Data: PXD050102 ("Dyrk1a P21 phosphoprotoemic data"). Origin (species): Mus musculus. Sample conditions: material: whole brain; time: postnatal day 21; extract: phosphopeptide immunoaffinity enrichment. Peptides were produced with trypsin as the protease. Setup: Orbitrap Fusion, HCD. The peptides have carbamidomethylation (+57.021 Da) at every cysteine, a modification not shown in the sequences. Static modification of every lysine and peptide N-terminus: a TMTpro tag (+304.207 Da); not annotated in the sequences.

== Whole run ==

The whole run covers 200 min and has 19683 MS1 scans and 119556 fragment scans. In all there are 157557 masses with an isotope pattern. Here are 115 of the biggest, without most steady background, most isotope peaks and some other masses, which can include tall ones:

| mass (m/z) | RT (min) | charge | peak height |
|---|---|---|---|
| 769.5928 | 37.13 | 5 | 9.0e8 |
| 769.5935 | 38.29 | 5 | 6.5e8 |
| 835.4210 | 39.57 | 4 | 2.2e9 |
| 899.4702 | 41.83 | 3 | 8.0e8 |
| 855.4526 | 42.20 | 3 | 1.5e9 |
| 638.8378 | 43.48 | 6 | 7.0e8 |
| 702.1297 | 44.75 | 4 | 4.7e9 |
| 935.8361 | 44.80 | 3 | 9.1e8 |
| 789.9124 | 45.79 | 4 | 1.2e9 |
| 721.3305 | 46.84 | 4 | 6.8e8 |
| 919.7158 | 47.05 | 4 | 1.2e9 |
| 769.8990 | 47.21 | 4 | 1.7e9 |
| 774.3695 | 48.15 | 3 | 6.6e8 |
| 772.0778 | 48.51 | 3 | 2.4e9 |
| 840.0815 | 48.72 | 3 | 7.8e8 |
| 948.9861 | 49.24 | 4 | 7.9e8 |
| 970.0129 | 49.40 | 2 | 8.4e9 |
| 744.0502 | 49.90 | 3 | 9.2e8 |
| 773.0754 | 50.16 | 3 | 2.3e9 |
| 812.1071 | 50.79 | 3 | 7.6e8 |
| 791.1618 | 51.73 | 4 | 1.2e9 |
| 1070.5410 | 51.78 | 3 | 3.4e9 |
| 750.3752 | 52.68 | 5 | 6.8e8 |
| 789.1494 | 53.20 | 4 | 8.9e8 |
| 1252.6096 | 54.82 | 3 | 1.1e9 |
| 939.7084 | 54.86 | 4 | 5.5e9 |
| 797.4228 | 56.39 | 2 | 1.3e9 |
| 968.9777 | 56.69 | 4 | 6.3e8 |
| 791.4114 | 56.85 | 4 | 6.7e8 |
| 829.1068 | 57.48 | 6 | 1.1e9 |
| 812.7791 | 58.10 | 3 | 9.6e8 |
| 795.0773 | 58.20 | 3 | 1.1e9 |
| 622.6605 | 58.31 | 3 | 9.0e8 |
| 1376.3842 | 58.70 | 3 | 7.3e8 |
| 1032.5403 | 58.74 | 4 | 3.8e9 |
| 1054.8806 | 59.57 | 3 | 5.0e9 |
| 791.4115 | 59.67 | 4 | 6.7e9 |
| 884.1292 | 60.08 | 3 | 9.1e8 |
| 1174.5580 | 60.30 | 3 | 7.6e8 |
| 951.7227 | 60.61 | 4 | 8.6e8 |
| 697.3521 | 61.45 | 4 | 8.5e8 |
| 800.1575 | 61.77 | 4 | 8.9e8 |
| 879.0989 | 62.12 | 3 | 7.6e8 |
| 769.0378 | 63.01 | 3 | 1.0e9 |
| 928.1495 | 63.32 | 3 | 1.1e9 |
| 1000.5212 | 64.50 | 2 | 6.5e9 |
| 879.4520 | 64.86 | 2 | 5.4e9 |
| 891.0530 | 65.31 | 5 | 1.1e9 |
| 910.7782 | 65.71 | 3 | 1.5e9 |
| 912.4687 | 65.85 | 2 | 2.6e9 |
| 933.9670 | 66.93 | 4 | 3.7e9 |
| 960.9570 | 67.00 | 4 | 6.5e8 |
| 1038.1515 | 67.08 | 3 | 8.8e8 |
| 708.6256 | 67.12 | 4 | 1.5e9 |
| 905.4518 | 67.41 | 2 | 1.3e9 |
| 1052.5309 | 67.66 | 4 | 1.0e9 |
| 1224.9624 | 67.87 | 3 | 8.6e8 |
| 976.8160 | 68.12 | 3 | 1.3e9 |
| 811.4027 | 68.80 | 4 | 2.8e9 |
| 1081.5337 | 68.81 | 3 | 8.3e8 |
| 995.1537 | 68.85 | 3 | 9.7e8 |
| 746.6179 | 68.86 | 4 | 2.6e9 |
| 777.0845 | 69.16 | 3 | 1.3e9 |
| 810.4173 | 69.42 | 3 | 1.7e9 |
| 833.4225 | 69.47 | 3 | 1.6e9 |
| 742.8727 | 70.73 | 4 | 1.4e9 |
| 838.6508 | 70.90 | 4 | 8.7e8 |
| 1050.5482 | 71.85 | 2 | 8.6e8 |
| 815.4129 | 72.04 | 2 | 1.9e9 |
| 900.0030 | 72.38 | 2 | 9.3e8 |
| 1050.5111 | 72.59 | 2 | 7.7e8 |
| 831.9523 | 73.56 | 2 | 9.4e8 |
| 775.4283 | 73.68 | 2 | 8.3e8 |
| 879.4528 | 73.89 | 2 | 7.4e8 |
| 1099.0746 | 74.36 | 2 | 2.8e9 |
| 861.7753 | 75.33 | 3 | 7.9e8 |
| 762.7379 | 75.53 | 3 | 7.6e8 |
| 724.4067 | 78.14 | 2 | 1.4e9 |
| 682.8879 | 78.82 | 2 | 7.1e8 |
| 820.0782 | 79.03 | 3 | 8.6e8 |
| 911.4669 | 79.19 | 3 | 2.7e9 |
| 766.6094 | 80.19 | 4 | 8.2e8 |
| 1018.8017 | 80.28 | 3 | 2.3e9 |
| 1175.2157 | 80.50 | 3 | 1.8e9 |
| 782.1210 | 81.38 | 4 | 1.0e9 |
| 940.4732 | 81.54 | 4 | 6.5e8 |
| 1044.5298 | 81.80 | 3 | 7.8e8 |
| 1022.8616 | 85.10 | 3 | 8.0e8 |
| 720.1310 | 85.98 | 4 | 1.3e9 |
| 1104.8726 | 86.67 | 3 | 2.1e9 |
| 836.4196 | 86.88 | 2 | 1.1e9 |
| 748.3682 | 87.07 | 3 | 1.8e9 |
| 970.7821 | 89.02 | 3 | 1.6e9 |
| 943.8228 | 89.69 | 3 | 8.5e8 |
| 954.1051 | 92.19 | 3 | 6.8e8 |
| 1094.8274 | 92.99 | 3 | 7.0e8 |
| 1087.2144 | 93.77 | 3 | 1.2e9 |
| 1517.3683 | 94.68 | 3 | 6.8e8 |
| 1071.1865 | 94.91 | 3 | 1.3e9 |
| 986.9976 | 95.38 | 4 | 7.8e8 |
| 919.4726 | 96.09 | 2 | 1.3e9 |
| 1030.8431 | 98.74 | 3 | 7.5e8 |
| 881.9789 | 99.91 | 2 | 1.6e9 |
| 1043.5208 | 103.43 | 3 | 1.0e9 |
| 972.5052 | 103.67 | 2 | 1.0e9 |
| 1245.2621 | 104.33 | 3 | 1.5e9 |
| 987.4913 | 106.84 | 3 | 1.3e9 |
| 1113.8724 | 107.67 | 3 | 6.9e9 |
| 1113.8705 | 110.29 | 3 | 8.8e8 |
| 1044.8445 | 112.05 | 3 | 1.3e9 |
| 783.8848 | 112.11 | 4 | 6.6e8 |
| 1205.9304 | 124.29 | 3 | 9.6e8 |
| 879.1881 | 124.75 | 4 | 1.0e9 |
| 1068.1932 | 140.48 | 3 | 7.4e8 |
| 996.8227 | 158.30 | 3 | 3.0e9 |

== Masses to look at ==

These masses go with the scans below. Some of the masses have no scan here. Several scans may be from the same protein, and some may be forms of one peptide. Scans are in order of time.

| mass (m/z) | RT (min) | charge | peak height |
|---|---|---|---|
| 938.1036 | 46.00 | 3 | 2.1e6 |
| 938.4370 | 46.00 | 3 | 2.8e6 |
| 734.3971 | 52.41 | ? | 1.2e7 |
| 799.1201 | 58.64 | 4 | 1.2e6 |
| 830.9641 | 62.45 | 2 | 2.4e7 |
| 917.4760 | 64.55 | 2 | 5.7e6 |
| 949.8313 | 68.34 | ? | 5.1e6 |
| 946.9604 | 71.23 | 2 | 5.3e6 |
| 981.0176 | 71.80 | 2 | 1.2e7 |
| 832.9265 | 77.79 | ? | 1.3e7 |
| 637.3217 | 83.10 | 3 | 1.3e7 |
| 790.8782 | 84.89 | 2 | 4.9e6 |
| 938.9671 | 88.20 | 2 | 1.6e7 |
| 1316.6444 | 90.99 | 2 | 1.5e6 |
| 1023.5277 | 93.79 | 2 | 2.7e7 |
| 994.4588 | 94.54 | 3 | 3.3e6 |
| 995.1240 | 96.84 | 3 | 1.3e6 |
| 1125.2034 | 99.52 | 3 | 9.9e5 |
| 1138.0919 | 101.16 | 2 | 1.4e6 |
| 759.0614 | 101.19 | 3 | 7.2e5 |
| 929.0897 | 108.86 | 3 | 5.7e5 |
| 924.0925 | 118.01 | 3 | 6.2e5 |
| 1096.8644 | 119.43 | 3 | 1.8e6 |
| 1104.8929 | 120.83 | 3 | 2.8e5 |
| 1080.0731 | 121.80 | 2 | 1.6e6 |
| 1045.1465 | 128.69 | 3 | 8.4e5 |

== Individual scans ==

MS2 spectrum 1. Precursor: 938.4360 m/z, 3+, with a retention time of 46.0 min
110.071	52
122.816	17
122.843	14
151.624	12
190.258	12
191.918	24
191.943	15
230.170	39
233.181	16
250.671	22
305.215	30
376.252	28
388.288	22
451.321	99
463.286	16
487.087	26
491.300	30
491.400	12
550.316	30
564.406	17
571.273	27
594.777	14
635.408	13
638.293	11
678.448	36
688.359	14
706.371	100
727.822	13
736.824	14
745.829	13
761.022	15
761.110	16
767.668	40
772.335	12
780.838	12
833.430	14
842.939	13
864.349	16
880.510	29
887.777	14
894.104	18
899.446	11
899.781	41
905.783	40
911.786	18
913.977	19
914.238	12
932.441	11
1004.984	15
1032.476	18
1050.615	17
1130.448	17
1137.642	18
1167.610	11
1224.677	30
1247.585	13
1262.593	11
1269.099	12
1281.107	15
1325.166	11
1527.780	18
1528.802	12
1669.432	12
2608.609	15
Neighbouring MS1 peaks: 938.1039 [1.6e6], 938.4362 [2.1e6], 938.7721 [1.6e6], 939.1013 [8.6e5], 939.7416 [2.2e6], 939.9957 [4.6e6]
Ranking:
#1 ASSSS[+79.9663]PCSHSSESSLGSDNIK at M+1 (fair, 80%)
#2 ASSS[+79.9663]SPCSHSSESSLGSDNIK at M+1 (speculative, 20%)
From: A-kinase anchor protein 6 (Akap6, Q2VEB4)
Identified fragments for the first candidate: 110.071 -> imm. H | 305.215 -> cleaved tag | 376.252 -> b1 | 451.321 -> y1 | 463.286 -> b2 | 550.316 -> b3 | 564.406 -> y2 | 678.448 -> y3 | 706.371 -> b5-H3PO4 | 745.829 -> b12-H3PO4^2 | 880.510 -> y5 | 1004.984 -> y16^2 | 1050.615 -> y7 | 1130.448 -> b8-H2O | 1137.642 -> y8 | 1224.677 -> y9 | 1527.780 -> y12

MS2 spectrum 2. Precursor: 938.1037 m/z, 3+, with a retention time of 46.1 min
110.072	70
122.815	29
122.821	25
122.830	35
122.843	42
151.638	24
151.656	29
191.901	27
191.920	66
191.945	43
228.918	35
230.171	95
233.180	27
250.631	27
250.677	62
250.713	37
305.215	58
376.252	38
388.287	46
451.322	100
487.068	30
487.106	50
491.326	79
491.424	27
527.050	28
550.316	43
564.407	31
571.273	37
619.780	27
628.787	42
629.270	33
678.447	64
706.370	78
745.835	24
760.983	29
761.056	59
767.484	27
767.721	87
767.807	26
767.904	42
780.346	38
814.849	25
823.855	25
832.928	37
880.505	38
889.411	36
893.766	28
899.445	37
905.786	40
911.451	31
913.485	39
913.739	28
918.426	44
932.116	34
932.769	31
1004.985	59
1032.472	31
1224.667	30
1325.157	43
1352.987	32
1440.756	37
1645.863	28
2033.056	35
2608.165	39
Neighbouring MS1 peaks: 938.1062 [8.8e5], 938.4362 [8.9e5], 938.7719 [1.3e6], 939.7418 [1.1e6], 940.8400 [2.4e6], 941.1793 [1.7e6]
Ranking:
#1 ASSSS[+79.9663]PCSHSSESSLGSDNIK (fair, 80%)
#2 ASSS[+79.9663]SPCSHSSESSLGSDNIK (speculative, 15%)
From: A-kinase anchor protein 6 (Akap6, Q2VEB4)
Identified fragments for the first candidate: 110.072 -> imm. H | 305.215 -> cleaved tag | 376.252 -> b1 | 451.322 -> y1 | 550.316 -> b3 | 564.407 -> y2 | 678.447 -> y3 | 706.370 -> b5-H3PO4 | 745.835 -> b12-H3PO4^2 | 832.928 -> y13^2 | 880.505 -> y5 | 889.411 -> b15-H3PO4^2 | 1004.985 -> y16^2 | 1224.667 -> y9 | 1440.756 -> y11

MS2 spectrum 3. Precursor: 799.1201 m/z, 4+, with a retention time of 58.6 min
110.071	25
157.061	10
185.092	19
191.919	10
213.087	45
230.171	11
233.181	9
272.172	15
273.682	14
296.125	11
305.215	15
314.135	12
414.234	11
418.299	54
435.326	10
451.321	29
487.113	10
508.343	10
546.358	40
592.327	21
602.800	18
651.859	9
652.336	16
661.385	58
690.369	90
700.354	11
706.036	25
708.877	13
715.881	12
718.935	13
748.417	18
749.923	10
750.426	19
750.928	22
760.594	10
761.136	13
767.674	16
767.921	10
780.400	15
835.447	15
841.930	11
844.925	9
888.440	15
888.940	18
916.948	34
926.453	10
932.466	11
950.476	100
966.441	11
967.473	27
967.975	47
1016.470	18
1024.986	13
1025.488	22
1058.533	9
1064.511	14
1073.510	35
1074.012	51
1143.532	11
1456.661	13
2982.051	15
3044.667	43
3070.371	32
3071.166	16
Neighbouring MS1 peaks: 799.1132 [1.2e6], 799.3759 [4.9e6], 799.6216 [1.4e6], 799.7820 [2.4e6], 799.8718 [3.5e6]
Ranking:
#1 LQDSSDPDTGSEEEVSSRLS[+79.9663]PPHSPR (fair, 75%)
#2 LQDSSDPDTGSEEEVSS[+79.9663]RLSPPHSPR (speculative, 10%)
#3 LQDSSDPDTGSEEEVS[+79.9663]SRLSPPHSPR (speculative, 10%)
From: Rho guanine nucleotide exchange factor 2 (Arhgef2, Q60875)
Identified fragments for the first candidate: 110.071 -> imm. H | 185.092 -> internal SP | 213.087 -> internal DP | 272.172 -> y2 | 296.125 -> internal PDT-H2O | 305.215 -> cleaved tag | 314.135 -> internal PDT | 418.299 -> b1 | 546.358 -> b2 | 661.385 -> b3 | 690.369 -> y6 | 715.881 -> y13-H3PO4^2 | 748.417 -> b4 | 780.400 -> y14-H3PO4^2 | 835.447 -> b5 | 844.925 -> y15-H3PO4^2 | 888.440 -> y16-H3PO4^2 | 888.940 -> y16-H3PO4^2 iso1 | 916.948 -> y17-H3PO4^2 | 932.466 -> b6-H2O | 950.476 -> b6 | 967.473 -> y18-H3PO4^2 | 967.975 -> y18-H3PO4^2 iso1 | 1016.470 -> y18^2 | 1024.986 -> y19-H3PO4^2 | 1025.488 -> y19-H3PO4^2 iso1 | 1073.510 -> y20-H3PO4^2 | 1074.012 -> y20-H3PO4^2 iso1

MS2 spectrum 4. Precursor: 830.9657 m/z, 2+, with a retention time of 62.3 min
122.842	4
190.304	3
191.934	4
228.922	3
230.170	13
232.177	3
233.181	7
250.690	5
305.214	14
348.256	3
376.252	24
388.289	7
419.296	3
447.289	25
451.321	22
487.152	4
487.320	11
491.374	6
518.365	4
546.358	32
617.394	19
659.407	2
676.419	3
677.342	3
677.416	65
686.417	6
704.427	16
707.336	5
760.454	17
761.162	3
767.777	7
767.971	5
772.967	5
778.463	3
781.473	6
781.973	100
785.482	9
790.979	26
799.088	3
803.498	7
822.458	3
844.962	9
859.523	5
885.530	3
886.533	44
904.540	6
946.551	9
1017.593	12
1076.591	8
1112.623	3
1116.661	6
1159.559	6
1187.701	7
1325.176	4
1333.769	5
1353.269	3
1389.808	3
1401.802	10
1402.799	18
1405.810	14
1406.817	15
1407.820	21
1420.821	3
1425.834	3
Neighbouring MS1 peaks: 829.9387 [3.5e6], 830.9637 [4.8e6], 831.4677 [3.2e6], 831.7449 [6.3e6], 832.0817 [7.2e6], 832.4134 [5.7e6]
Ranking:
#1 AAVASVT[+79.9663]PEK (firm, 99%)
From: Rho guanine nucleotide exchange factor 2 (Arhgef2, Q60875)
Identified fragments: 305.214 -> cleaved tag | 348.256 -> a1 | 376.252 -> b1 | 419.296 -> a2 | 447.289 -> b2 | 451.321 -> y1 | 518.365 -> a3 | 546.358 -> b3 | 617.394 -> b4 | 659.407 -> y3-H2O | 677.416 -> y3 | 686.417 -> b5-H2O | 704.427 -> b5 | 760.454 -> y4-H3PO4 | 781.973 -> parent-H3PO4^2 | 785.482 -> b6-H2O | 803.498 -> b6 | 822.458 -> parent-NH3^2 | 859.523 -> y5-H3PO4 | 886.533 -> b7-H3PO4 | 946.551 -> y6-H3PO4 | 1017.593 -> y7-H3PO4 | 1112.623 -> b9-H3PO4 | 1116.661 -> y8-H3PO4 | 1187.701 -> y9-H3PO4

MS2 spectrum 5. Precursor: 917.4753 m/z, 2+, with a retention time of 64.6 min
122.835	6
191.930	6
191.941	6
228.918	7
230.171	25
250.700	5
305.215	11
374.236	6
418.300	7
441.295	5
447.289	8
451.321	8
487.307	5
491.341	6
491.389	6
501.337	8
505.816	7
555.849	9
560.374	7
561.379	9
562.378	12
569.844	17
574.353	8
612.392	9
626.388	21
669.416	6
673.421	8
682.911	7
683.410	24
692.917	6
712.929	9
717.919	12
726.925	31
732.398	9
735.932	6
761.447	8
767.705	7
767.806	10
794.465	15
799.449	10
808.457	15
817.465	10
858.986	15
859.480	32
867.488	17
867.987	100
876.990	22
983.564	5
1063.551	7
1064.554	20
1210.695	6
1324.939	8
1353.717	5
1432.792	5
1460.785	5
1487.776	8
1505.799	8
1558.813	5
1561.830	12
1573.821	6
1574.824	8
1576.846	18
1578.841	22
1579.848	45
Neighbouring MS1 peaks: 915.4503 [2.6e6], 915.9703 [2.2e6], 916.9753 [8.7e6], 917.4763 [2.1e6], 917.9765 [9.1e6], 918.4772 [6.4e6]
Ranking: no reliable match

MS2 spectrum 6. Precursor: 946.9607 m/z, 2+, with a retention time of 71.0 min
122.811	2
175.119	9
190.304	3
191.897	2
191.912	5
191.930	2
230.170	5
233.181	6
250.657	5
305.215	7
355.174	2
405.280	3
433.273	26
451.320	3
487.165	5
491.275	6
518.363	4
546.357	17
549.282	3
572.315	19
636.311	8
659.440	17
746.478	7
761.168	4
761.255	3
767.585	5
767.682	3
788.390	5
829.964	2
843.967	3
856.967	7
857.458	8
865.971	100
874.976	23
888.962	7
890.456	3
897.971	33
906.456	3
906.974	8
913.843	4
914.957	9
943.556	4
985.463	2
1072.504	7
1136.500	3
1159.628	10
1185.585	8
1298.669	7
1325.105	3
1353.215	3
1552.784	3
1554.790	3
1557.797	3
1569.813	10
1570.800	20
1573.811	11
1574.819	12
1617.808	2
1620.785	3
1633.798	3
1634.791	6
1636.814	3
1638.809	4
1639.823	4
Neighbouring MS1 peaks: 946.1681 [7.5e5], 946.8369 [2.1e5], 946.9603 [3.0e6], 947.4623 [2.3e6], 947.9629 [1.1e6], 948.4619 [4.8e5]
Ranking:
#1 QILSQS[+79.9663]TDSLNM[+15.9949]R (good, 85%)
#2 QILSQST[+79.9663]DSLNM[+15.9949]R (speculative, 5%)
From: Rho guanine nucleotide exchange factor 2 (Arhgef2, Q60875)
Identified fragments for the first candidate: 175.119 -> y1 | 305.215 -> cleaved tag | 405.280 -> a1 | 433.273 -> b1 | 518.363 -> a2 | 546.357 -> b2 | 549.282 -> y4 | 572.315 -> y5-CH4SO | 636.311 -> y5 | 659.440 -> b3 | 746.478 -> b4 | 788.390 -> y7-CH4SO | 897.971 -> parent-H3PO4^2 | 914.957 -> parent-CH4SO^2 | 943.556 -> b6-H3PO4 | 1136.500 -> y10-H3PO4 | 1159.628 -> b8-H3PO4

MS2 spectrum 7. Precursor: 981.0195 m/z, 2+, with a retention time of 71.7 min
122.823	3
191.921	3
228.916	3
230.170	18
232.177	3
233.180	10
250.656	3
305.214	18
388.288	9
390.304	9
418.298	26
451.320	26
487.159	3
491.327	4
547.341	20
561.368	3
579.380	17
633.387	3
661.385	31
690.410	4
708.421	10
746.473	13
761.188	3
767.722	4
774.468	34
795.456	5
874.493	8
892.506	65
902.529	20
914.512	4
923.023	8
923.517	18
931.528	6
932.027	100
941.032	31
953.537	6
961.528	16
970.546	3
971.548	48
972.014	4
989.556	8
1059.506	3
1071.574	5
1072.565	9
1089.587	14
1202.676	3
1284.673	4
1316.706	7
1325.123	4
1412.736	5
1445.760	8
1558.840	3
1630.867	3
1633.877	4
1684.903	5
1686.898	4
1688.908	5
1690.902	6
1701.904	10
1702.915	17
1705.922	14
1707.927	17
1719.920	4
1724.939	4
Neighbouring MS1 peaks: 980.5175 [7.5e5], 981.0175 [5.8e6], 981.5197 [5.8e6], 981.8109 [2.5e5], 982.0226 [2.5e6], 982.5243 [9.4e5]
Ranking:
#1 LENIQS[+79.9663]PSEQK (firm, 99%)
From: A-kinase anchor protein 6 (Akap6, Q2VEB4)
Identified fragments: 305.214 -> cleaved tag | 390.304 -> a1 | 418.298 -> b1 | 451.320 -> y1 | 547.341 -> b2 | 561.368 -> y2-H2O | 579.380 -> y2 | 633.387 -> a3 | 661.385 -> b3 | 690.410 -> y3-H2O | 708.421 -> y3 | 746.473 -> a4 | 774.468 -> b4 | 795.456 -> y4 | 874.493 -> y5-H2O | 892.506 -> y5 | 902.529 -> b5 | 932.027 -> parent-H3PO4^2 | 961.528 -> y6-H3PO4 | 971.548 -> b6-H3PO4 | 972.014 -> parent-H2O^2 | 1059.506 -> y6 | 1089.587 -> y7-H3PO4 | 1202.676 -> y8-H3PO4 | 1284.673 -> b9-H3PO4 | 1316.706 -> y9-H3PO4 | 1412.736 -> b10-H3PO4 | 1445.760 -> y10-H3PO4

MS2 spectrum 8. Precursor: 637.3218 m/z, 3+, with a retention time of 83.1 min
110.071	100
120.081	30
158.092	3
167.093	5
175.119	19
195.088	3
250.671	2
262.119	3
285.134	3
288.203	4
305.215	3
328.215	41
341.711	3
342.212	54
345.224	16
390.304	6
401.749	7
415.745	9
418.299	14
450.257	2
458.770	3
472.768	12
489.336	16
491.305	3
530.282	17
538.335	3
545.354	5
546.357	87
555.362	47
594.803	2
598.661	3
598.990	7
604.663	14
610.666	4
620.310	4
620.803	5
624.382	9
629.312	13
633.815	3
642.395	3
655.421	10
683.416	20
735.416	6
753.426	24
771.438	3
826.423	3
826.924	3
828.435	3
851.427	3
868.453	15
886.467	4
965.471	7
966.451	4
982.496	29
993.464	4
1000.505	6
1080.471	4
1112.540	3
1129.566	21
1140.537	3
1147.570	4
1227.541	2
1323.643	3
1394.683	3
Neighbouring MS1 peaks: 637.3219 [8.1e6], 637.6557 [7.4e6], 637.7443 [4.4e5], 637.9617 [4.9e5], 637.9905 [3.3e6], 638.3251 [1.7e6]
Ranking:
#1 IAGHFNDES[+79.9663]PLGLR (firm, 99%)
From: Rho guanine nucleotide exchange factor 2 (Arhgef2, Q60875)
Identified fragments: 110.071 -> imm. H | 120.081 -> imm. F | 158.092 -> y1-NH3 | 167.093 -> internal GH-CO | 175.119 -> y1 | 195.088 -> internal GH | 262.119 -> internal FN | 285.134 -> internal HF | 288.203 -> y2 | 305.215 -> cleaved tag | 342.212 -> b4^2 | 345.224 -> y3 | 390.304 -> a1 | 415.745 -> b5^2 | 418.299 -> b1 | 472.768 -> b6^2 | 489.336 -> b2 | 530.282 -> b7^2 | 538.335 -> y5-NH3 | 546.357 -> b3 | 555.362 -> y5 | 594.803 -> b8^2 | 604.663 -> parent-H3PO4^3 | 624.382 -> y6-H3PO4 | 629.312 -> b9-H3PO4^2 | 633.815 -> y11-H3PO4^2 | 655.421 -> a4 | 683.416 -> b4 | 753.426 -> y7-H3PO4 | 868.453 -> y8-H3PO4 | 982.496 -> y9-H3PO4 | 1080.471 -> y9 | 1129.566 -> y10-H3PO4 | 1227.541 -> y10 | 1323.643 -> y12-H3PO4 | 1394.683 -> y13-H3PO4

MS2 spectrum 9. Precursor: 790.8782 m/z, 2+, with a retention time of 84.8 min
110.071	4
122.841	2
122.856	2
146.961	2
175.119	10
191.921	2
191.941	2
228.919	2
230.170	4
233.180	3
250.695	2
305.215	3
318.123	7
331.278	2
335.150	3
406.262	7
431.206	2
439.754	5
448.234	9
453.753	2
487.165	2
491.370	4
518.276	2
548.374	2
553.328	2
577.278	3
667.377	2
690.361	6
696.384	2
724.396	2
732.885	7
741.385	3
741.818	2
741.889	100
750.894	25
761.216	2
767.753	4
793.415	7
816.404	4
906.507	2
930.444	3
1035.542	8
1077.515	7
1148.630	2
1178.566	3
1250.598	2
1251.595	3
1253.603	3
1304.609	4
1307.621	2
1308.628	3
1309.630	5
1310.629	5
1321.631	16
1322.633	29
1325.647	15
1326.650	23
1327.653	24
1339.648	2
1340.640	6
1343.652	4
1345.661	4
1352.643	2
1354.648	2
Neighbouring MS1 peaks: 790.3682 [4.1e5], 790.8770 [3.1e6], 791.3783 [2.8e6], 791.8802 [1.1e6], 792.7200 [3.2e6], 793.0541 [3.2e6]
Ranking:
#1 TFNGS[+79.9663]IELCR (firm, 99%)
From: Rho guanine nucleotide exchange factor 2 (Arhgef2, Q60875)
Identified fragments: 175.119 -> y1 | 305.215 -> cleaved tag | 318.123 -> y2-NH3 | 335.150 -> y2 | 406.262 -> b1 | 431.206 -> y3-NH3 | 448.234 -> y3 | 553.328 -> b2 | 577.278 -> y4 | 667.377 -> b3 | 690.361 -> y5 | 724.396 -> b4 | 741.889 -> parent-H3PO4^2 | 793.415 -> b5-H3PO4 | 816.404 -> y7-H3PO4 | 906.507 -> b6-H3PO4 | 930.444 -> y8-H3PO4 | 1035.542 -> b7-H3PO4 | 1077.515 -> y9-H3PO4 | 1148.630 -> b8-H3PO4

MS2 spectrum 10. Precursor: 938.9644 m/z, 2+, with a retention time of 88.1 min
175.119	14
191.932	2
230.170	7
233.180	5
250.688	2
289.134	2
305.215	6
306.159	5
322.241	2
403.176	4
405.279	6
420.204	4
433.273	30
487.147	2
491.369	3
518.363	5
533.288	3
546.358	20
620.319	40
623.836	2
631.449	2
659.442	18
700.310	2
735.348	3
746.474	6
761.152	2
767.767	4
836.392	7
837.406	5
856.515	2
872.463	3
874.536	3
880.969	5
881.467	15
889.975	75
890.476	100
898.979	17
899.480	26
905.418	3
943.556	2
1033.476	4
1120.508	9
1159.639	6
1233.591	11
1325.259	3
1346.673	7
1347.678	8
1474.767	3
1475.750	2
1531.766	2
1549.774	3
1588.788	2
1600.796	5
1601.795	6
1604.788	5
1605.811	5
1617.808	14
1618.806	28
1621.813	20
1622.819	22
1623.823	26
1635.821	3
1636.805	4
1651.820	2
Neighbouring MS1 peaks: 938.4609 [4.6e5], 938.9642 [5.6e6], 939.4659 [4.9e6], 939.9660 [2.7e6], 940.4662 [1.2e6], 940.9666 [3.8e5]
Relative to scan 6, the neutral mass is about 15.99 Da lighter. Recurring here: that scan's b1, b2, b3, b4 and y1. Moved by the same mass: that scan's y4 to 533.288, y5 to 620.319.
Ranking:
#1 QILSQS[+79.9663]TDSLNMR (firm, 98%)
From: Rho guanine nucleotide exchange factor 2 (Arhgef2, Q60875)
Identified fragments: 175.119 -> y1 | 289.134 -> y2-NH3 | 305.215 -> cleaved tag | 306.159 -> y2 | 403.176 -> y3-NH3 | 405.279 -> a1 | 420.204 -> y3 | 433.273 -> b1 | 518.363 -> a2 | 533.288 -> y4 | 546.358 -> b2 | 620.319 -> y5 | 631.449 -> a3 | 659.442 -> b3 | 735.348 -> y6 | 746.474 -> b4 | 836.392 -> y7 | 856.515 -> b5-H2O | 874.536 -> b5 | 889.975 -> parent-H3PO4^2 | 890.476 -> parent-H3PO4^2 iso1 | 905.418 -> y8-H3PO4 | 943.556 -> b6-H3PO4 | 1033.476 -> y9-H3PO4 | 1120.508 -> y10-H3PO4 | 1159.639 -> b8-H3PO4 | 1233.591 -> y11-H3PO4 | 1346.673 -> y12-H3PO4 | 1347.678 -> y12-H3PO4 iso1

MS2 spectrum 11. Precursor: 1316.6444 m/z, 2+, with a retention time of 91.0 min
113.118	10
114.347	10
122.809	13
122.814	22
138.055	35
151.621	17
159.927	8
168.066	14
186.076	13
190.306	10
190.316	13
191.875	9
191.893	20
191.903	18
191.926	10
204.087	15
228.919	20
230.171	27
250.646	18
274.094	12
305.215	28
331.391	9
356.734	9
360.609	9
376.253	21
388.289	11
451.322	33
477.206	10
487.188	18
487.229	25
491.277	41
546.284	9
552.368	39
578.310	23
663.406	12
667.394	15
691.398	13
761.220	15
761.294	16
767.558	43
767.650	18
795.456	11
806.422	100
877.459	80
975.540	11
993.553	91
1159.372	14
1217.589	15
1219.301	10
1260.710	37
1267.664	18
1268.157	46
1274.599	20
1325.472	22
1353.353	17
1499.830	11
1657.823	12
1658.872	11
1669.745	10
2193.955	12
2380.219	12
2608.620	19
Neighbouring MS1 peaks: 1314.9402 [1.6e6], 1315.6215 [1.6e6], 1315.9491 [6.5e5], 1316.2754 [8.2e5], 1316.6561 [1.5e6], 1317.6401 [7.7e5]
Ranking:
#1 ADSLDAPCAS[+79.9663]PGLPTQDTK (firm, 99%)
From: Protein ZNF365 (Znf365, Q8BG89)
Identified fragments: 305.215 -> cleaved tag | 376.253 -> b1 | 451.322 -> y1 | 491.277 -> b2 | 552.368 -> y2 | 578.310 -> b3 | 667.394 -> y3 | 691.398 -> b4 | 795.456 -> y4 | 806.422 -> b5 | 877.459 -> b6 | 975.540 -> y6-H2O | 993.553 -> y6 | 1260.710 -> y9 | 1267.664 -> parent-H3PO4^2 | 1268.157 -> parent-H3PO4^2 iso1 | 1274.599 -> b10-H3PO4

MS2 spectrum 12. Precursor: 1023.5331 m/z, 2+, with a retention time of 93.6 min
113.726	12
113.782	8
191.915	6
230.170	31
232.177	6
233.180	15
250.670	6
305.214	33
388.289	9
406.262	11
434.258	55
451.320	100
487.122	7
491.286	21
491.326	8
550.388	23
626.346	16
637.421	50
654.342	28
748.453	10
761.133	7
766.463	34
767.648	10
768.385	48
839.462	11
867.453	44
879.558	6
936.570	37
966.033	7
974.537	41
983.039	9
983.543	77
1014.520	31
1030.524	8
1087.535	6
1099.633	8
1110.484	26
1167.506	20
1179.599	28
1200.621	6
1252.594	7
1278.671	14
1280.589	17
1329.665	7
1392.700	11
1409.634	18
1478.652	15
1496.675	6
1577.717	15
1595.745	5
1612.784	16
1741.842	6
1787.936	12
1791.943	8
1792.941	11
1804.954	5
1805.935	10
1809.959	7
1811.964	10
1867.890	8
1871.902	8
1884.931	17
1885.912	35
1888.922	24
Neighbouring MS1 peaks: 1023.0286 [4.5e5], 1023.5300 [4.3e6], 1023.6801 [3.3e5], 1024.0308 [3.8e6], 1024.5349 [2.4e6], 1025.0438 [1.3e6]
Ranking:
#1 EGYNVY[+79.9663]GIESVK (firm, 99%)
From: Glutamate receptor 2 (Gria2, P23819)
Identified fragments: 305.214 -> cleaved tag | 406.262 -> a1 | 434.258 -> b1 | 451.320 -> y1 | 550.388 -> y2 | 626.346 -> a3 | 637.421 -> y3 | 654.342 -> b3 | 748.453 -> y4-H2O | 766.463 -> y4 | 768.385 -> b4 | 839.462 -> a5 | 867.453 -> b5 | 936.570 -> y6 | 974.537 -> parent-H3PO4^2 | 1014.520 -> parent-H2O^2 | 1110.484 -> b6 | 1167.506 -> b7 | 1179.599 -> y7 | 1252.594 -> a8 | 1278.671 -> y8 | 1280.589 -> b8 | 1392.700 -> y9 | 1409.634 -> b9 | 1478.652 -> b10-H2O | 1496.675 -> b10 | 1577.717 -> b11-H2O | 1595.745 -> b11 | 1612.784 -> y11

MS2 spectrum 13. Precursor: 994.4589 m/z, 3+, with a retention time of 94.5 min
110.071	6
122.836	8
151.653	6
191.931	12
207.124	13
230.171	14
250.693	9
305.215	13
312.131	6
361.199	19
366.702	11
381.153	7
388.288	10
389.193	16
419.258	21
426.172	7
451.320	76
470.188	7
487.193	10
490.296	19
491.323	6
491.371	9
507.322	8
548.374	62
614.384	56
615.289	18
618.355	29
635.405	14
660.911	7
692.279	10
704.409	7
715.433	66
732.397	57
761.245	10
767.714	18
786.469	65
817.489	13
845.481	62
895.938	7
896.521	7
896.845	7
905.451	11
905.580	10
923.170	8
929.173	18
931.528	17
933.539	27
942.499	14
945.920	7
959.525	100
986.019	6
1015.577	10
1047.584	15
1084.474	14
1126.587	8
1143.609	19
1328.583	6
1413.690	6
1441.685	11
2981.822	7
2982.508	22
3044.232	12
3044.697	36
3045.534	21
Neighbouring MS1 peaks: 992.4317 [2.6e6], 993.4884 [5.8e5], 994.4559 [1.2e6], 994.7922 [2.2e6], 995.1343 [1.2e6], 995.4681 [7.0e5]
Ranking:
#1 NAQNINPSSS[+79.9663]QNS[+79.9663]QNFATYK (tentative, 45%)
#2 NAQNINPSS[+79.9663]S[+79.9663]QNSQNFATYK (speculative, 30%)
#3 NAQNINPSS[+79.9663]SQNS[+79.9663]QNFATYK (speculative, 25%)
From: Glutamate receptor 2 (Gria2, P23819)
Identified fragments for the first candidate: 305.215 -> cleaved tag | 419.258 -> b1 | 451.320 -> y1 | 490.296 -> b2 | 614.384 -> y2 | 618.355 -> b3 | 715.433 -> y3 | 732.397 -> b4 | 786.469 -> y4 | 817.489 -> a5 | 845.481 -> b5 | 931.528 -> a6 | 933.539 -> y5 | 942.499 -> b6-NH3 | 959.525 -> b6 | 1047.584 -> y6 | 1126.587 -> b8-NH3 | 1143.609 -> b8

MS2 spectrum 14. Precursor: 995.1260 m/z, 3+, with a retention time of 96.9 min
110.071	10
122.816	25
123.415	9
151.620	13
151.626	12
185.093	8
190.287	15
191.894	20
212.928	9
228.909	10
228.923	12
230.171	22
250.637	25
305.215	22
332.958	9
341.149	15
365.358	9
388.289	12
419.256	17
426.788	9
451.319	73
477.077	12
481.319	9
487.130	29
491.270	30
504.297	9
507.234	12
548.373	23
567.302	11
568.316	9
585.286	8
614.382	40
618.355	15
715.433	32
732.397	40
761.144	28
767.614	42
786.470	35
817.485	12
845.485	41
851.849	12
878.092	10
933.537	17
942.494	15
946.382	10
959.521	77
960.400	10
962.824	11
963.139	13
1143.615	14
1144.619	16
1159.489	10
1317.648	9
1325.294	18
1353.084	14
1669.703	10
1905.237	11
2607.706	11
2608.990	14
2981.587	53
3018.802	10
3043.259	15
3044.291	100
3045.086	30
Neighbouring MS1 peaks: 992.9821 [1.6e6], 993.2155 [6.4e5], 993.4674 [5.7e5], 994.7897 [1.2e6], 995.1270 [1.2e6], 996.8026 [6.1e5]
Ranking:
#1 NAQNINPSSS[+79.9663]QNS[+79.9663]QNFATYK at M+2 (speculative, 25%)
#2 NAQNINPSS[+79.9663]SQNS[+79.9663]QNFATYK at M+2 (speculative, 20%)
#3 NAQNINPSS[+79.9663]S[+79.9663]QNSQNFATYK at M+2 (speculative, 20%)
#4 NAQNINPSS[+79.9663]S[+79.9663]QN[+0.9840]SQNFATYK at M+1 (speculative, 10%)
From: Glutamate receptor 2 (Gria2, P23819), if the peptide is right
Identified fragments for the first candidate: 305.215 -> cleaved tag | 419.256 -> b1 | 451.319 -> y1 | 614.382 -> y2 | 618.355 -> b3 | 715.433 -> y3 | 732.397 -> b4 | 786.470 -> y4 | 817.485 -> a5 | 845.485 -> b5 | 933.537 -> y5 | 942.494 -> b6-NH3 | 959.521 -> b6 | 1143.615 -> b8 | 1144.619 -> b8 iso1

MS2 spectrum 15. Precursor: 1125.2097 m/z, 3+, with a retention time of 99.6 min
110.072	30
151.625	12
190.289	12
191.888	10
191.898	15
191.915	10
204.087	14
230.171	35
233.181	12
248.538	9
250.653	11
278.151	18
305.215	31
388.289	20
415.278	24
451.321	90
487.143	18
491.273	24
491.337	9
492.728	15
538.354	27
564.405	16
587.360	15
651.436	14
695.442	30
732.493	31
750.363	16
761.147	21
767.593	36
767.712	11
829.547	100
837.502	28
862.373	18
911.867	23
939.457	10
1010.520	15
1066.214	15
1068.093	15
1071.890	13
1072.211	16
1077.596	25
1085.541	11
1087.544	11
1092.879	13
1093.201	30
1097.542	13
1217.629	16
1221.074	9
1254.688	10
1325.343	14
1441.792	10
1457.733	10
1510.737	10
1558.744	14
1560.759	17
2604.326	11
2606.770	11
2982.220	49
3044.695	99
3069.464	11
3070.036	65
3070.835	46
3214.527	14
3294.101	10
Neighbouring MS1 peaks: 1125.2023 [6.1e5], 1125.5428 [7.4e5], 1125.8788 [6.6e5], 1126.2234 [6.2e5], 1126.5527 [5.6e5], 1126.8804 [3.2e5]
Ranking:
#1 SNEDLFSCHS[+79.9663]SGDISVSSGSVGELSK (tentative, 40%)
#2 SNEDLFSCHSS[+79.9663]GDISVSSGSVGELSK (speculative, 25%)
#3 SNEDLFSCHSSGDIS[+79.9663]VSSGSVGELSK (speculative, 20%)
From: A-kinase anchor protein 6 (Akap6, Q2VEB4)
Identified fragments for the first candidate: 110.072 -> imm. H | 305.215 -> cleaved tag | 451.321 -> y1 | 538.354 -> y2 | 651.436 -> y3 | 750.363 -> b4 | 837.502 -> y5 | 1010.520 -> b6 | 1097.542 -> b7 | 1254.688 -> y10

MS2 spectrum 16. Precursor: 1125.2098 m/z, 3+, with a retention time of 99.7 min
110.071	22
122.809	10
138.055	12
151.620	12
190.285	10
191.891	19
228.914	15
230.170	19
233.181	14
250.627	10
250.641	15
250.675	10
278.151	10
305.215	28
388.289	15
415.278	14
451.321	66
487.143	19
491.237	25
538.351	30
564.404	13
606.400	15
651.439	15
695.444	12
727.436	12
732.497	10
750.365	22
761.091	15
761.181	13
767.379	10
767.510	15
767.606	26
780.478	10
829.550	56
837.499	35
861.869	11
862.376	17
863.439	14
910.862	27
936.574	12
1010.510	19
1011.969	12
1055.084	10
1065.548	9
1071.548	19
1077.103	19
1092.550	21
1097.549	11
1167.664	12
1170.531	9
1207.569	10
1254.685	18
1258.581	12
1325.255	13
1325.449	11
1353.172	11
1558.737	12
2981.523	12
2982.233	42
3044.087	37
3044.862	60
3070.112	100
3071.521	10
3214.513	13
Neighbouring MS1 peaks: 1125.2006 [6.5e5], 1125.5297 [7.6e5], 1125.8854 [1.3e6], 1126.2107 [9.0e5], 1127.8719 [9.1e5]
Ranking:
#1 SNEDLFSCHS[+79.9663]SGDISVSSGSVGELSK (tentative, 55%)
#2 SNEDLFSCHSS[+79.9663]GDISVSSGSVGELSK (speculative, 35%)
From: A-kinase anchor protein 6 (Akap6, Q2VEB4)
Identified fragments for the first candidate: 110.071 -> imm. H | 305.215 -> cleaved tag | 451.321 -> y1 | 538.351 -> y2 | 651.439 -> y3 | 750.365 -> b4 | 780.478 -> y4 | 837.499 -> y5 | 861.869 -> b13-H3PO4^2 | 862.376 -> b13-H3PO4^2 iso1 | 863.439 -> b5 | 910.862 -> b13^2 | 936.574 -> y6 | 1010.510 -> b6 | 1092.550 -> parent-H3PO4^3 | 1097.549 -> b7 | 1167.664 -> y9 | 1170.531 -> b20-H3PO4^2 | 1254.685 -> y10

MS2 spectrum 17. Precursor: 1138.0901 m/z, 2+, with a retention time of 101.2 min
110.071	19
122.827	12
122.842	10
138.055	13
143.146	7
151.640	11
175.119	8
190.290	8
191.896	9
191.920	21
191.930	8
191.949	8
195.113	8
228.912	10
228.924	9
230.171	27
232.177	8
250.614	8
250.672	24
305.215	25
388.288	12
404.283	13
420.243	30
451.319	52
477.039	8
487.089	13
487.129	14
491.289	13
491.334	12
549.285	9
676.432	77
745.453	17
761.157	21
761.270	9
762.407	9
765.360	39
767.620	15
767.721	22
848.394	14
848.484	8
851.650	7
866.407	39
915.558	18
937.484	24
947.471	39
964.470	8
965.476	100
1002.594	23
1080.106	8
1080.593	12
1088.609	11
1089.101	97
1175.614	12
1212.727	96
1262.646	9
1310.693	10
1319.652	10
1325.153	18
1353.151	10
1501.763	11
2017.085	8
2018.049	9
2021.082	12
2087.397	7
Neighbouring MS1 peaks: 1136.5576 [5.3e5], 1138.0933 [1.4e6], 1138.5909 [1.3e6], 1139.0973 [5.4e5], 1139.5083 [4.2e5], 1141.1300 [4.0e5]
Ranking:
#1 DETDTVPLSGLS[+79.9663]PQK (firm, 99%)
From: A-kinase anchor protein 6 (Akap6, Q2VEB4)
Identified fragments: 305.215 -> cleaved tag | 420.243 -> b1 | 451.319 -> y1 | 549.285 -> b2 | 676.432 -> y3 | 745.453 -> y4-H3PO4 | 765.360 -> b4 | 848.394 -> b5-H2O | 866.407 -> b5 | 915.558 -> y6-H3PO4 | 937.484 -> a6 | 947.471 -> b6-H2O | 965.476 -> b6 | 1002.594 -> y7-H3PO4 | 1089.101 -> parent-H3PO4^2 | 1175.614 -> b8 | 1212.727 -> y9-H3PO4 | 1262.646 -> b9 | 1501.763 -> b12-H3PO4

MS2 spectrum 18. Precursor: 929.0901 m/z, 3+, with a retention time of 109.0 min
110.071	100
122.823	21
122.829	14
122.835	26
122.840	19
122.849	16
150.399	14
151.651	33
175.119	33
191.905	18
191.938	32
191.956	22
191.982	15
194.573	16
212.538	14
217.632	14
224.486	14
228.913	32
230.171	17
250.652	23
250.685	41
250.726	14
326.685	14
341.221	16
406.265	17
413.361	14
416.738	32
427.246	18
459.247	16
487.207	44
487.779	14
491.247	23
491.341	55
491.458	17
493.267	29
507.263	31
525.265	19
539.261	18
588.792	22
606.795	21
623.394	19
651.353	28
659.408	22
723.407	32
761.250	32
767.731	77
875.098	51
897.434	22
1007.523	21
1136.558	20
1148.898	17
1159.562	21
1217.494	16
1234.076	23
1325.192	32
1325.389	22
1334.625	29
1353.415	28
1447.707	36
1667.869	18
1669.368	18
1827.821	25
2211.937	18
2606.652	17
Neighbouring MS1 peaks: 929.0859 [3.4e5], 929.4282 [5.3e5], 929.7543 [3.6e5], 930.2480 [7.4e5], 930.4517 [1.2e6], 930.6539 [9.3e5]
Ranking:
#1 TVM[+15.9949]AHGCYLS[+79.9663]EEELNIFSER (good, 95%)
From: Guanine deaminase (Gda, Q9R111)
Identified fragments: 110.071 -> imm. H | 175.119 -> y1 | 341.221 -> internal LNI | 406.265 -> b1 | 459.247 -> b6^2 | 539.261 -> b7^2 | 651.353 -> y5 | 659.408 -> b4-CH4SO | 723.407 -> b4 | 1007.523 -> y8 | 1136.558 -> y9 | 1334.625 -> y11-H3PO4 | 1447.707 -> y12-H3PO4 | 1827.821 -> y15-H3PO4

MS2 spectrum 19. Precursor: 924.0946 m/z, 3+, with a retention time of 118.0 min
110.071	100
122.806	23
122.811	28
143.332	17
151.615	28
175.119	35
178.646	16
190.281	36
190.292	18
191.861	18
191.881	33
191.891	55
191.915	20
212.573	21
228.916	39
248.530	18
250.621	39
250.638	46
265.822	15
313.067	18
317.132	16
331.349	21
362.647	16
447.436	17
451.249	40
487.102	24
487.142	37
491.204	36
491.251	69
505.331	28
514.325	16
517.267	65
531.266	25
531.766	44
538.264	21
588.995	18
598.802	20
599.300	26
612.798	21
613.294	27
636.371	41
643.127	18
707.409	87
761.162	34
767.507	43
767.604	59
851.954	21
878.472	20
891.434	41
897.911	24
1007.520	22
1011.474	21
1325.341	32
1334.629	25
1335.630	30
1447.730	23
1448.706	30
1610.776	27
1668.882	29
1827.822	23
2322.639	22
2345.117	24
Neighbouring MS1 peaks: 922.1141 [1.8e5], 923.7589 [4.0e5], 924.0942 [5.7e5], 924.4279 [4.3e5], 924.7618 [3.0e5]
Ranking:
#1 TVMAHGCYLS[+79.9663]EEELNIFSER at M+1 (firm, 98%)
From: Guanine deaminase (Gda, Q9R111)
Identified fragments: 110.071 -> imm. H | 175.119 -> y1 | 451.249 -> b6^2 | 505.331 -> b2 | 531.266 -> b7^2 | 531.766 -> b7^2 iso1 | 538.264 -> y4 | 612.798 -> b8^2 | 636.371 -> b3 | 707.409 -> b4 | 878.472 -> y7 | 1007.520 -> y8 | 1334.629 -> y11-H3PO4 | 1335.630 -> y11-H3PO4 iso1 | 1610.776 -> y13-H3PO4 | 1827.822 -> y15-H3PO4

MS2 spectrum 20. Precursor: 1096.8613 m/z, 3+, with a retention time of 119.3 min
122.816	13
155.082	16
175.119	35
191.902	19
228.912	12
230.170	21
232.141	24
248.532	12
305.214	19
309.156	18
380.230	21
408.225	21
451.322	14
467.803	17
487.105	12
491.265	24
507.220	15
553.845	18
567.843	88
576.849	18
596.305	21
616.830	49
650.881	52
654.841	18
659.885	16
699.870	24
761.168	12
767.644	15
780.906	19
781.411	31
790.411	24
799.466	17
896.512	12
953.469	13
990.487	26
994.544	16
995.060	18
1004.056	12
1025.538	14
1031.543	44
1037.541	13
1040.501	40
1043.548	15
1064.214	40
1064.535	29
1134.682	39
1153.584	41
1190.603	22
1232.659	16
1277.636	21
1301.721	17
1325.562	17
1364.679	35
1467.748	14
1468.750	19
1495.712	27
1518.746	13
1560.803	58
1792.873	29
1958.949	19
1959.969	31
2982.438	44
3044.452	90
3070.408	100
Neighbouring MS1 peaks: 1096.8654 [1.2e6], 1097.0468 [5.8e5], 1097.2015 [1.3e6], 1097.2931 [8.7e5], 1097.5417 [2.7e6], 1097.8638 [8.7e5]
Ranking:
#1 QKS[+79.9663]AEPS[+79.9663]PTVMSSSLGSNLSELDR (good, 85%)
From: Paxillin (Pxn, Q8VI36)
Identified fragments: 175.119 -> y1 | 305.214 -> cleaved tag | 467.803 -> b3-H3PO4^2 | 567.843 -> b5-H3PO4^2 | 616.830 -> b5^2 | 699.870 -> b7-H3PO4^2 | 990.487 -> y9 | 1064.214 -> parent-H3PO4^3 | 1134.682 -> b5-H3PO4 | 1190.603 -> y11 | 1232.659 -> b5 | 1277.636 -> y12 | 1364.679 -> y13 | 1495.712 -> y14 | 1792.873 -> y17 | 1958.949 -> y19-H3PO4 | 1959.969 -> y19-H3PO4 iso1 | 2982.438 -> b22-NH3

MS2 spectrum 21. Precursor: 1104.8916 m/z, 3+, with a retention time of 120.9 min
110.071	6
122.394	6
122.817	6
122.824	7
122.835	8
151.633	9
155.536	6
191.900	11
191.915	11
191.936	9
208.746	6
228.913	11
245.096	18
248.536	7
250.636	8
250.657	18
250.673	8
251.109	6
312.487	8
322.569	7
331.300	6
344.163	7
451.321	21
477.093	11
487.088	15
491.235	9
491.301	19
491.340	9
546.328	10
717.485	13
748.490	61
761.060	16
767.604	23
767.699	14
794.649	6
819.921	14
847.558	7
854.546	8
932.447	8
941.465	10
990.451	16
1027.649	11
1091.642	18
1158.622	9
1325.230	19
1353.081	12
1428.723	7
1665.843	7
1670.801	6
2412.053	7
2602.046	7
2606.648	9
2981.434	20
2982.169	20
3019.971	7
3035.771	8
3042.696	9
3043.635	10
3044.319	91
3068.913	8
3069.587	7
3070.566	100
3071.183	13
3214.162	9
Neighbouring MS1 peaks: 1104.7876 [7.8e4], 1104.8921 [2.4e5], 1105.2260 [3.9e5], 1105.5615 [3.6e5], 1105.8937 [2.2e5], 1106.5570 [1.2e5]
Ranking:
#1 LISVHEES[+79.9663]NDLDQDLEPM[+15.9949]VPTVK (good, 90%)
From: A-kinase anchor protein 6 (Akap6, Q2VEB4)
Identified fragments: 110.071 -> imm. H | 344.163 -> internal PM[+15.9949]V | 451.321 -> y1 | 546.328 -> y7^2 | 717.485 -> b4 | 748.490 -> y4 | 819.921 -> b12-H3PO4^2 | 847.558 -> y5 | 854.546 -> b5 | 941.465 -> b14-H3PO4^2 | 990.451 -> b14^2 | 1027.649 -> y7-CH4SO | 1091.642 -> y7

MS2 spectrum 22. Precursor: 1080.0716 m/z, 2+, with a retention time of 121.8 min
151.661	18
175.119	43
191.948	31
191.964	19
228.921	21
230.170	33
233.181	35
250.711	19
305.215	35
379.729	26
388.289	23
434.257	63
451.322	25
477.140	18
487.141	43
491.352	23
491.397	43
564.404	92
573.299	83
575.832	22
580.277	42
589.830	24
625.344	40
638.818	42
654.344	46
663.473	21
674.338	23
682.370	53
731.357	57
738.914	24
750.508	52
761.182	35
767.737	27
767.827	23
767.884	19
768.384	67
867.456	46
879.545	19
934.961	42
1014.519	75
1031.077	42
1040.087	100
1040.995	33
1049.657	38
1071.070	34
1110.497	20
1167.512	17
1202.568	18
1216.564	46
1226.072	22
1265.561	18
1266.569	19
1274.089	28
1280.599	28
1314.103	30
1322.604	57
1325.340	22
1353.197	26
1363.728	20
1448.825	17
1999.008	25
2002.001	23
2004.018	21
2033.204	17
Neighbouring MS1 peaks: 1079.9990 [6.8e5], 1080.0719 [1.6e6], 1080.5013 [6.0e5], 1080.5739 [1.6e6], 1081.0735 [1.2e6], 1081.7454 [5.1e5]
Relative to scan 12, the neutral mass is about 113.08 Da heavier. Shared peaks include that scan's b1, b3, b4, b5, b6, b7 and b8. Moved by the same mass: that scan's y1 to 564.404 (y2 here), y2 to 663.473 (y3 here), y3 to 750.508 (y4 here), y4 to 879.545 (y5 here), y6 to 1049.657 (y7 here).
Ranking:
#1 EGYNVY[+79.9663]GIESVKI (firm, 99%)
From: Glutamate receptor 2 (Gria2, P23819)
Identified fragments: 305.215 -> cleaved tag | 434.257 -> b1 | 564.404 -> y2 | 654.344 -> b3 | 663.473 -> y3 | 750.508 -> y4 | 768.384 -> b4 | 867.456 -> b5 | 879.545 -> y5 | 1014.519 -> b12^2 | 1031.077 -> parent-H3PO4^2 | 1049.657 -> y7 | 1071.070 -> parent-H2O^2 | 1110.497 -> b6 | 1167.512 -> b7 | 1280.599 -> b8

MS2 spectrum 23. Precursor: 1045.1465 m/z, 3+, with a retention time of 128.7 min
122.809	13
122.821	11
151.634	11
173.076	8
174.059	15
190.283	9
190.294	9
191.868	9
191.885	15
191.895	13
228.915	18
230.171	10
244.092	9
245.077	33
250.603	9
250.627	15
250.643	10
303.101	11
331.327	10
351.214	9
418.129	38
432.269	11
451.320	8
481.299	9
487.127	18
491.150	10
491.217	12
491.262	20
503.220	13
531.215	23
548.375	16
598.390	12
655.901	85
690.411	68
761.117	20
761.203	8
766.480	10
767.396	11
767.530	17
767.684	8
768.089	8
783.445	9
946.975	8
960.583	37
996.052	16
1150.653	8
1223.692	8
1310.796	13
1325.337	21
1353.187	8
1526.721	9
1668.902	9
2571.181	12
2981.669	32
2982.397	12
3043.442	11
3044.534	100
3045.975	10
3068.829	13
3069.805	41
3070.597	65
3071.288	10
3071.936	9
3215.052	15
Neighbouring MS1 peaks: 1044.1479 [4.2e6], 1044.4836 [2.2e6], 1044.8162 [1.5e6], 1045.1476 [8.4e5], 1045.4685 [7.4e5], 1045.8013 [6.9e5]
Ranking: unidentified

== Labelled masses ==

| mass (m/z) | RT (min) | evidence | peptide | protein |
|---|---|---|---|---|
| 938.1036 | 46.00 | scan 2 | ASSSS[+79.9663]PCSHSSESSLGSDNIK (site uncertain) | Akap6 |
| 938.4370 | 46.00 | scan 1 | ASSSS[+79.9663]PCSHSSESSLGSDNIK at M+1 (site uncertain) | Akap6 |
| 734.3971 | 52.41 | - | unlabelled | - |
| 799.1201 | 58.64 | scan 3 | LQDSSDPDTGSEEEVSSRLS[+79.9663]PPHSPR (site uncertain) | Arhgef2 |
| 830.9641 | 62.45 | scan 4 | AAVASVT[+79.9663]PEK | Arhgef2 |
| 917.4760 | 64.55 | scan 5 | unlabelled | - |
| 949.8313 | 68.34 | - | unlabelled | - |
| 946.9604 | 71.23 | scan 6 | QILSQS[+79.9663]TDSLNM[+15.9949]R (site uncertain) | Arhgef2 |
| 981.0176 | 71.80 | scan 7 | LENIQS[+79.9663]PSEQK | Akap6 |
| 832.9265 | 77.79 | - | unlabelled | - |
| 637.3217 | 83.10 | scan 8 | IAGHFNDES[+79.9663]PLGLR | Arhgef2 |
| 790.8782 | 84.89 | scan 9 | TFNGS[+79.9663]IELCR | Arhgef2 |
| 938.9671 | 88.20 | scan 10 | QILSQS[+79.9663]TDSLNMR | Arhgef2 |
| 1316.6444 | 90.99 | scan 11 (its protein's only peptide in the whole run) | ADSLDAPCAS[+79.9663]PGLPTQDTK | Znf365 (rests on one peptide) |
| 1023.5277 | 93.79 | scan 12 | EGYNVY[+79.9663]GIESVK | Gria2 |
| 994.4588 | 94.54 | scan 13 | NAQNINPSSS[+79.9663]QNS[+79.9663]QNFATYK (site uncertain) | Gria2 |
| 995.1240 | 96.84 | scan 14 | NAQNINPSSS[+79.9663]QNS[+79.9663]QNFATYK at M+2 (only a guess) | Gria2, if the peptide is right |
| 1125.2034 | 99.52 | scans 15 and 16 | SNEDLFSCHS[+79.9663]SGDISVSSGSVGELSK (site uncertain) | Akap6 |
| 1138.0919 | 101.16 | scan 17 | DETDTVPLSGLS[+79.9663]PQK | Akap6 |
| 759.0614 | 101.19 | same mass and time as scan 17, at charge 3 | DETDTVPLSGLS[+79.9663]PQK | Akap6 |
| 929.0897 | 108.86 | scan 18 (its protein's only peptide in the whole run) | TVM[+15.9949]AHGCYLS[+79.9663]EEELNIFSER | Gda (rests on one peptide) |
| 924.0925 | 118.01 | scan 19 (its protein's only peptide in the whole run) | TVMAHGCYLS[+79.9663]EEELNIFSER at M+1 | Gda (rests on one peptide) |
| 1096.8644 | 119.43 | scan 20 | QKS[+79.9663]AEPS[+79.9663]PTVMSSSLGSNLSELDR | Pxn |
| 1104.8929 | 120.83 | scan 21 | LISVHEES[+79.9663]NDLDQDLEPM[+15.9949]VPTVK | Akap6 |
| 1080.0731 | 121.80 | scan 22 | EGYNVY[+79.9663]GIESVKI | Gria2 |
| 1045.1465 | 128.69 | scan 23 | unlabelled | - |

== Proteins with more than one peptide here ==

- Scans 1, 2, 7, 15, 16, 17 and 21: 5 peptides of A-kinase anchor protein 6 (Akap6, Q2VEB4). These scans cover residues 571-591, 1225-1247, 1602-1627, 1636-1646 and 2195-2209 of its 2308 residues.
- Scans 3, 4, 6, 8, 9 and 10: 5 peptides of Rho guanine nucleotide exchange factor 2 (Arhgef2, Q60875). These scans cover residues 155-181, 706-715, 789-798 and 936-961 of its 985 residues.
- Scans 12, 13 and 22: 3 peptides of Glutamate receptor 2 (Gria2, P23819). These scans cover residues 851-883 of its 883 residues. Scan 14 may belong here too.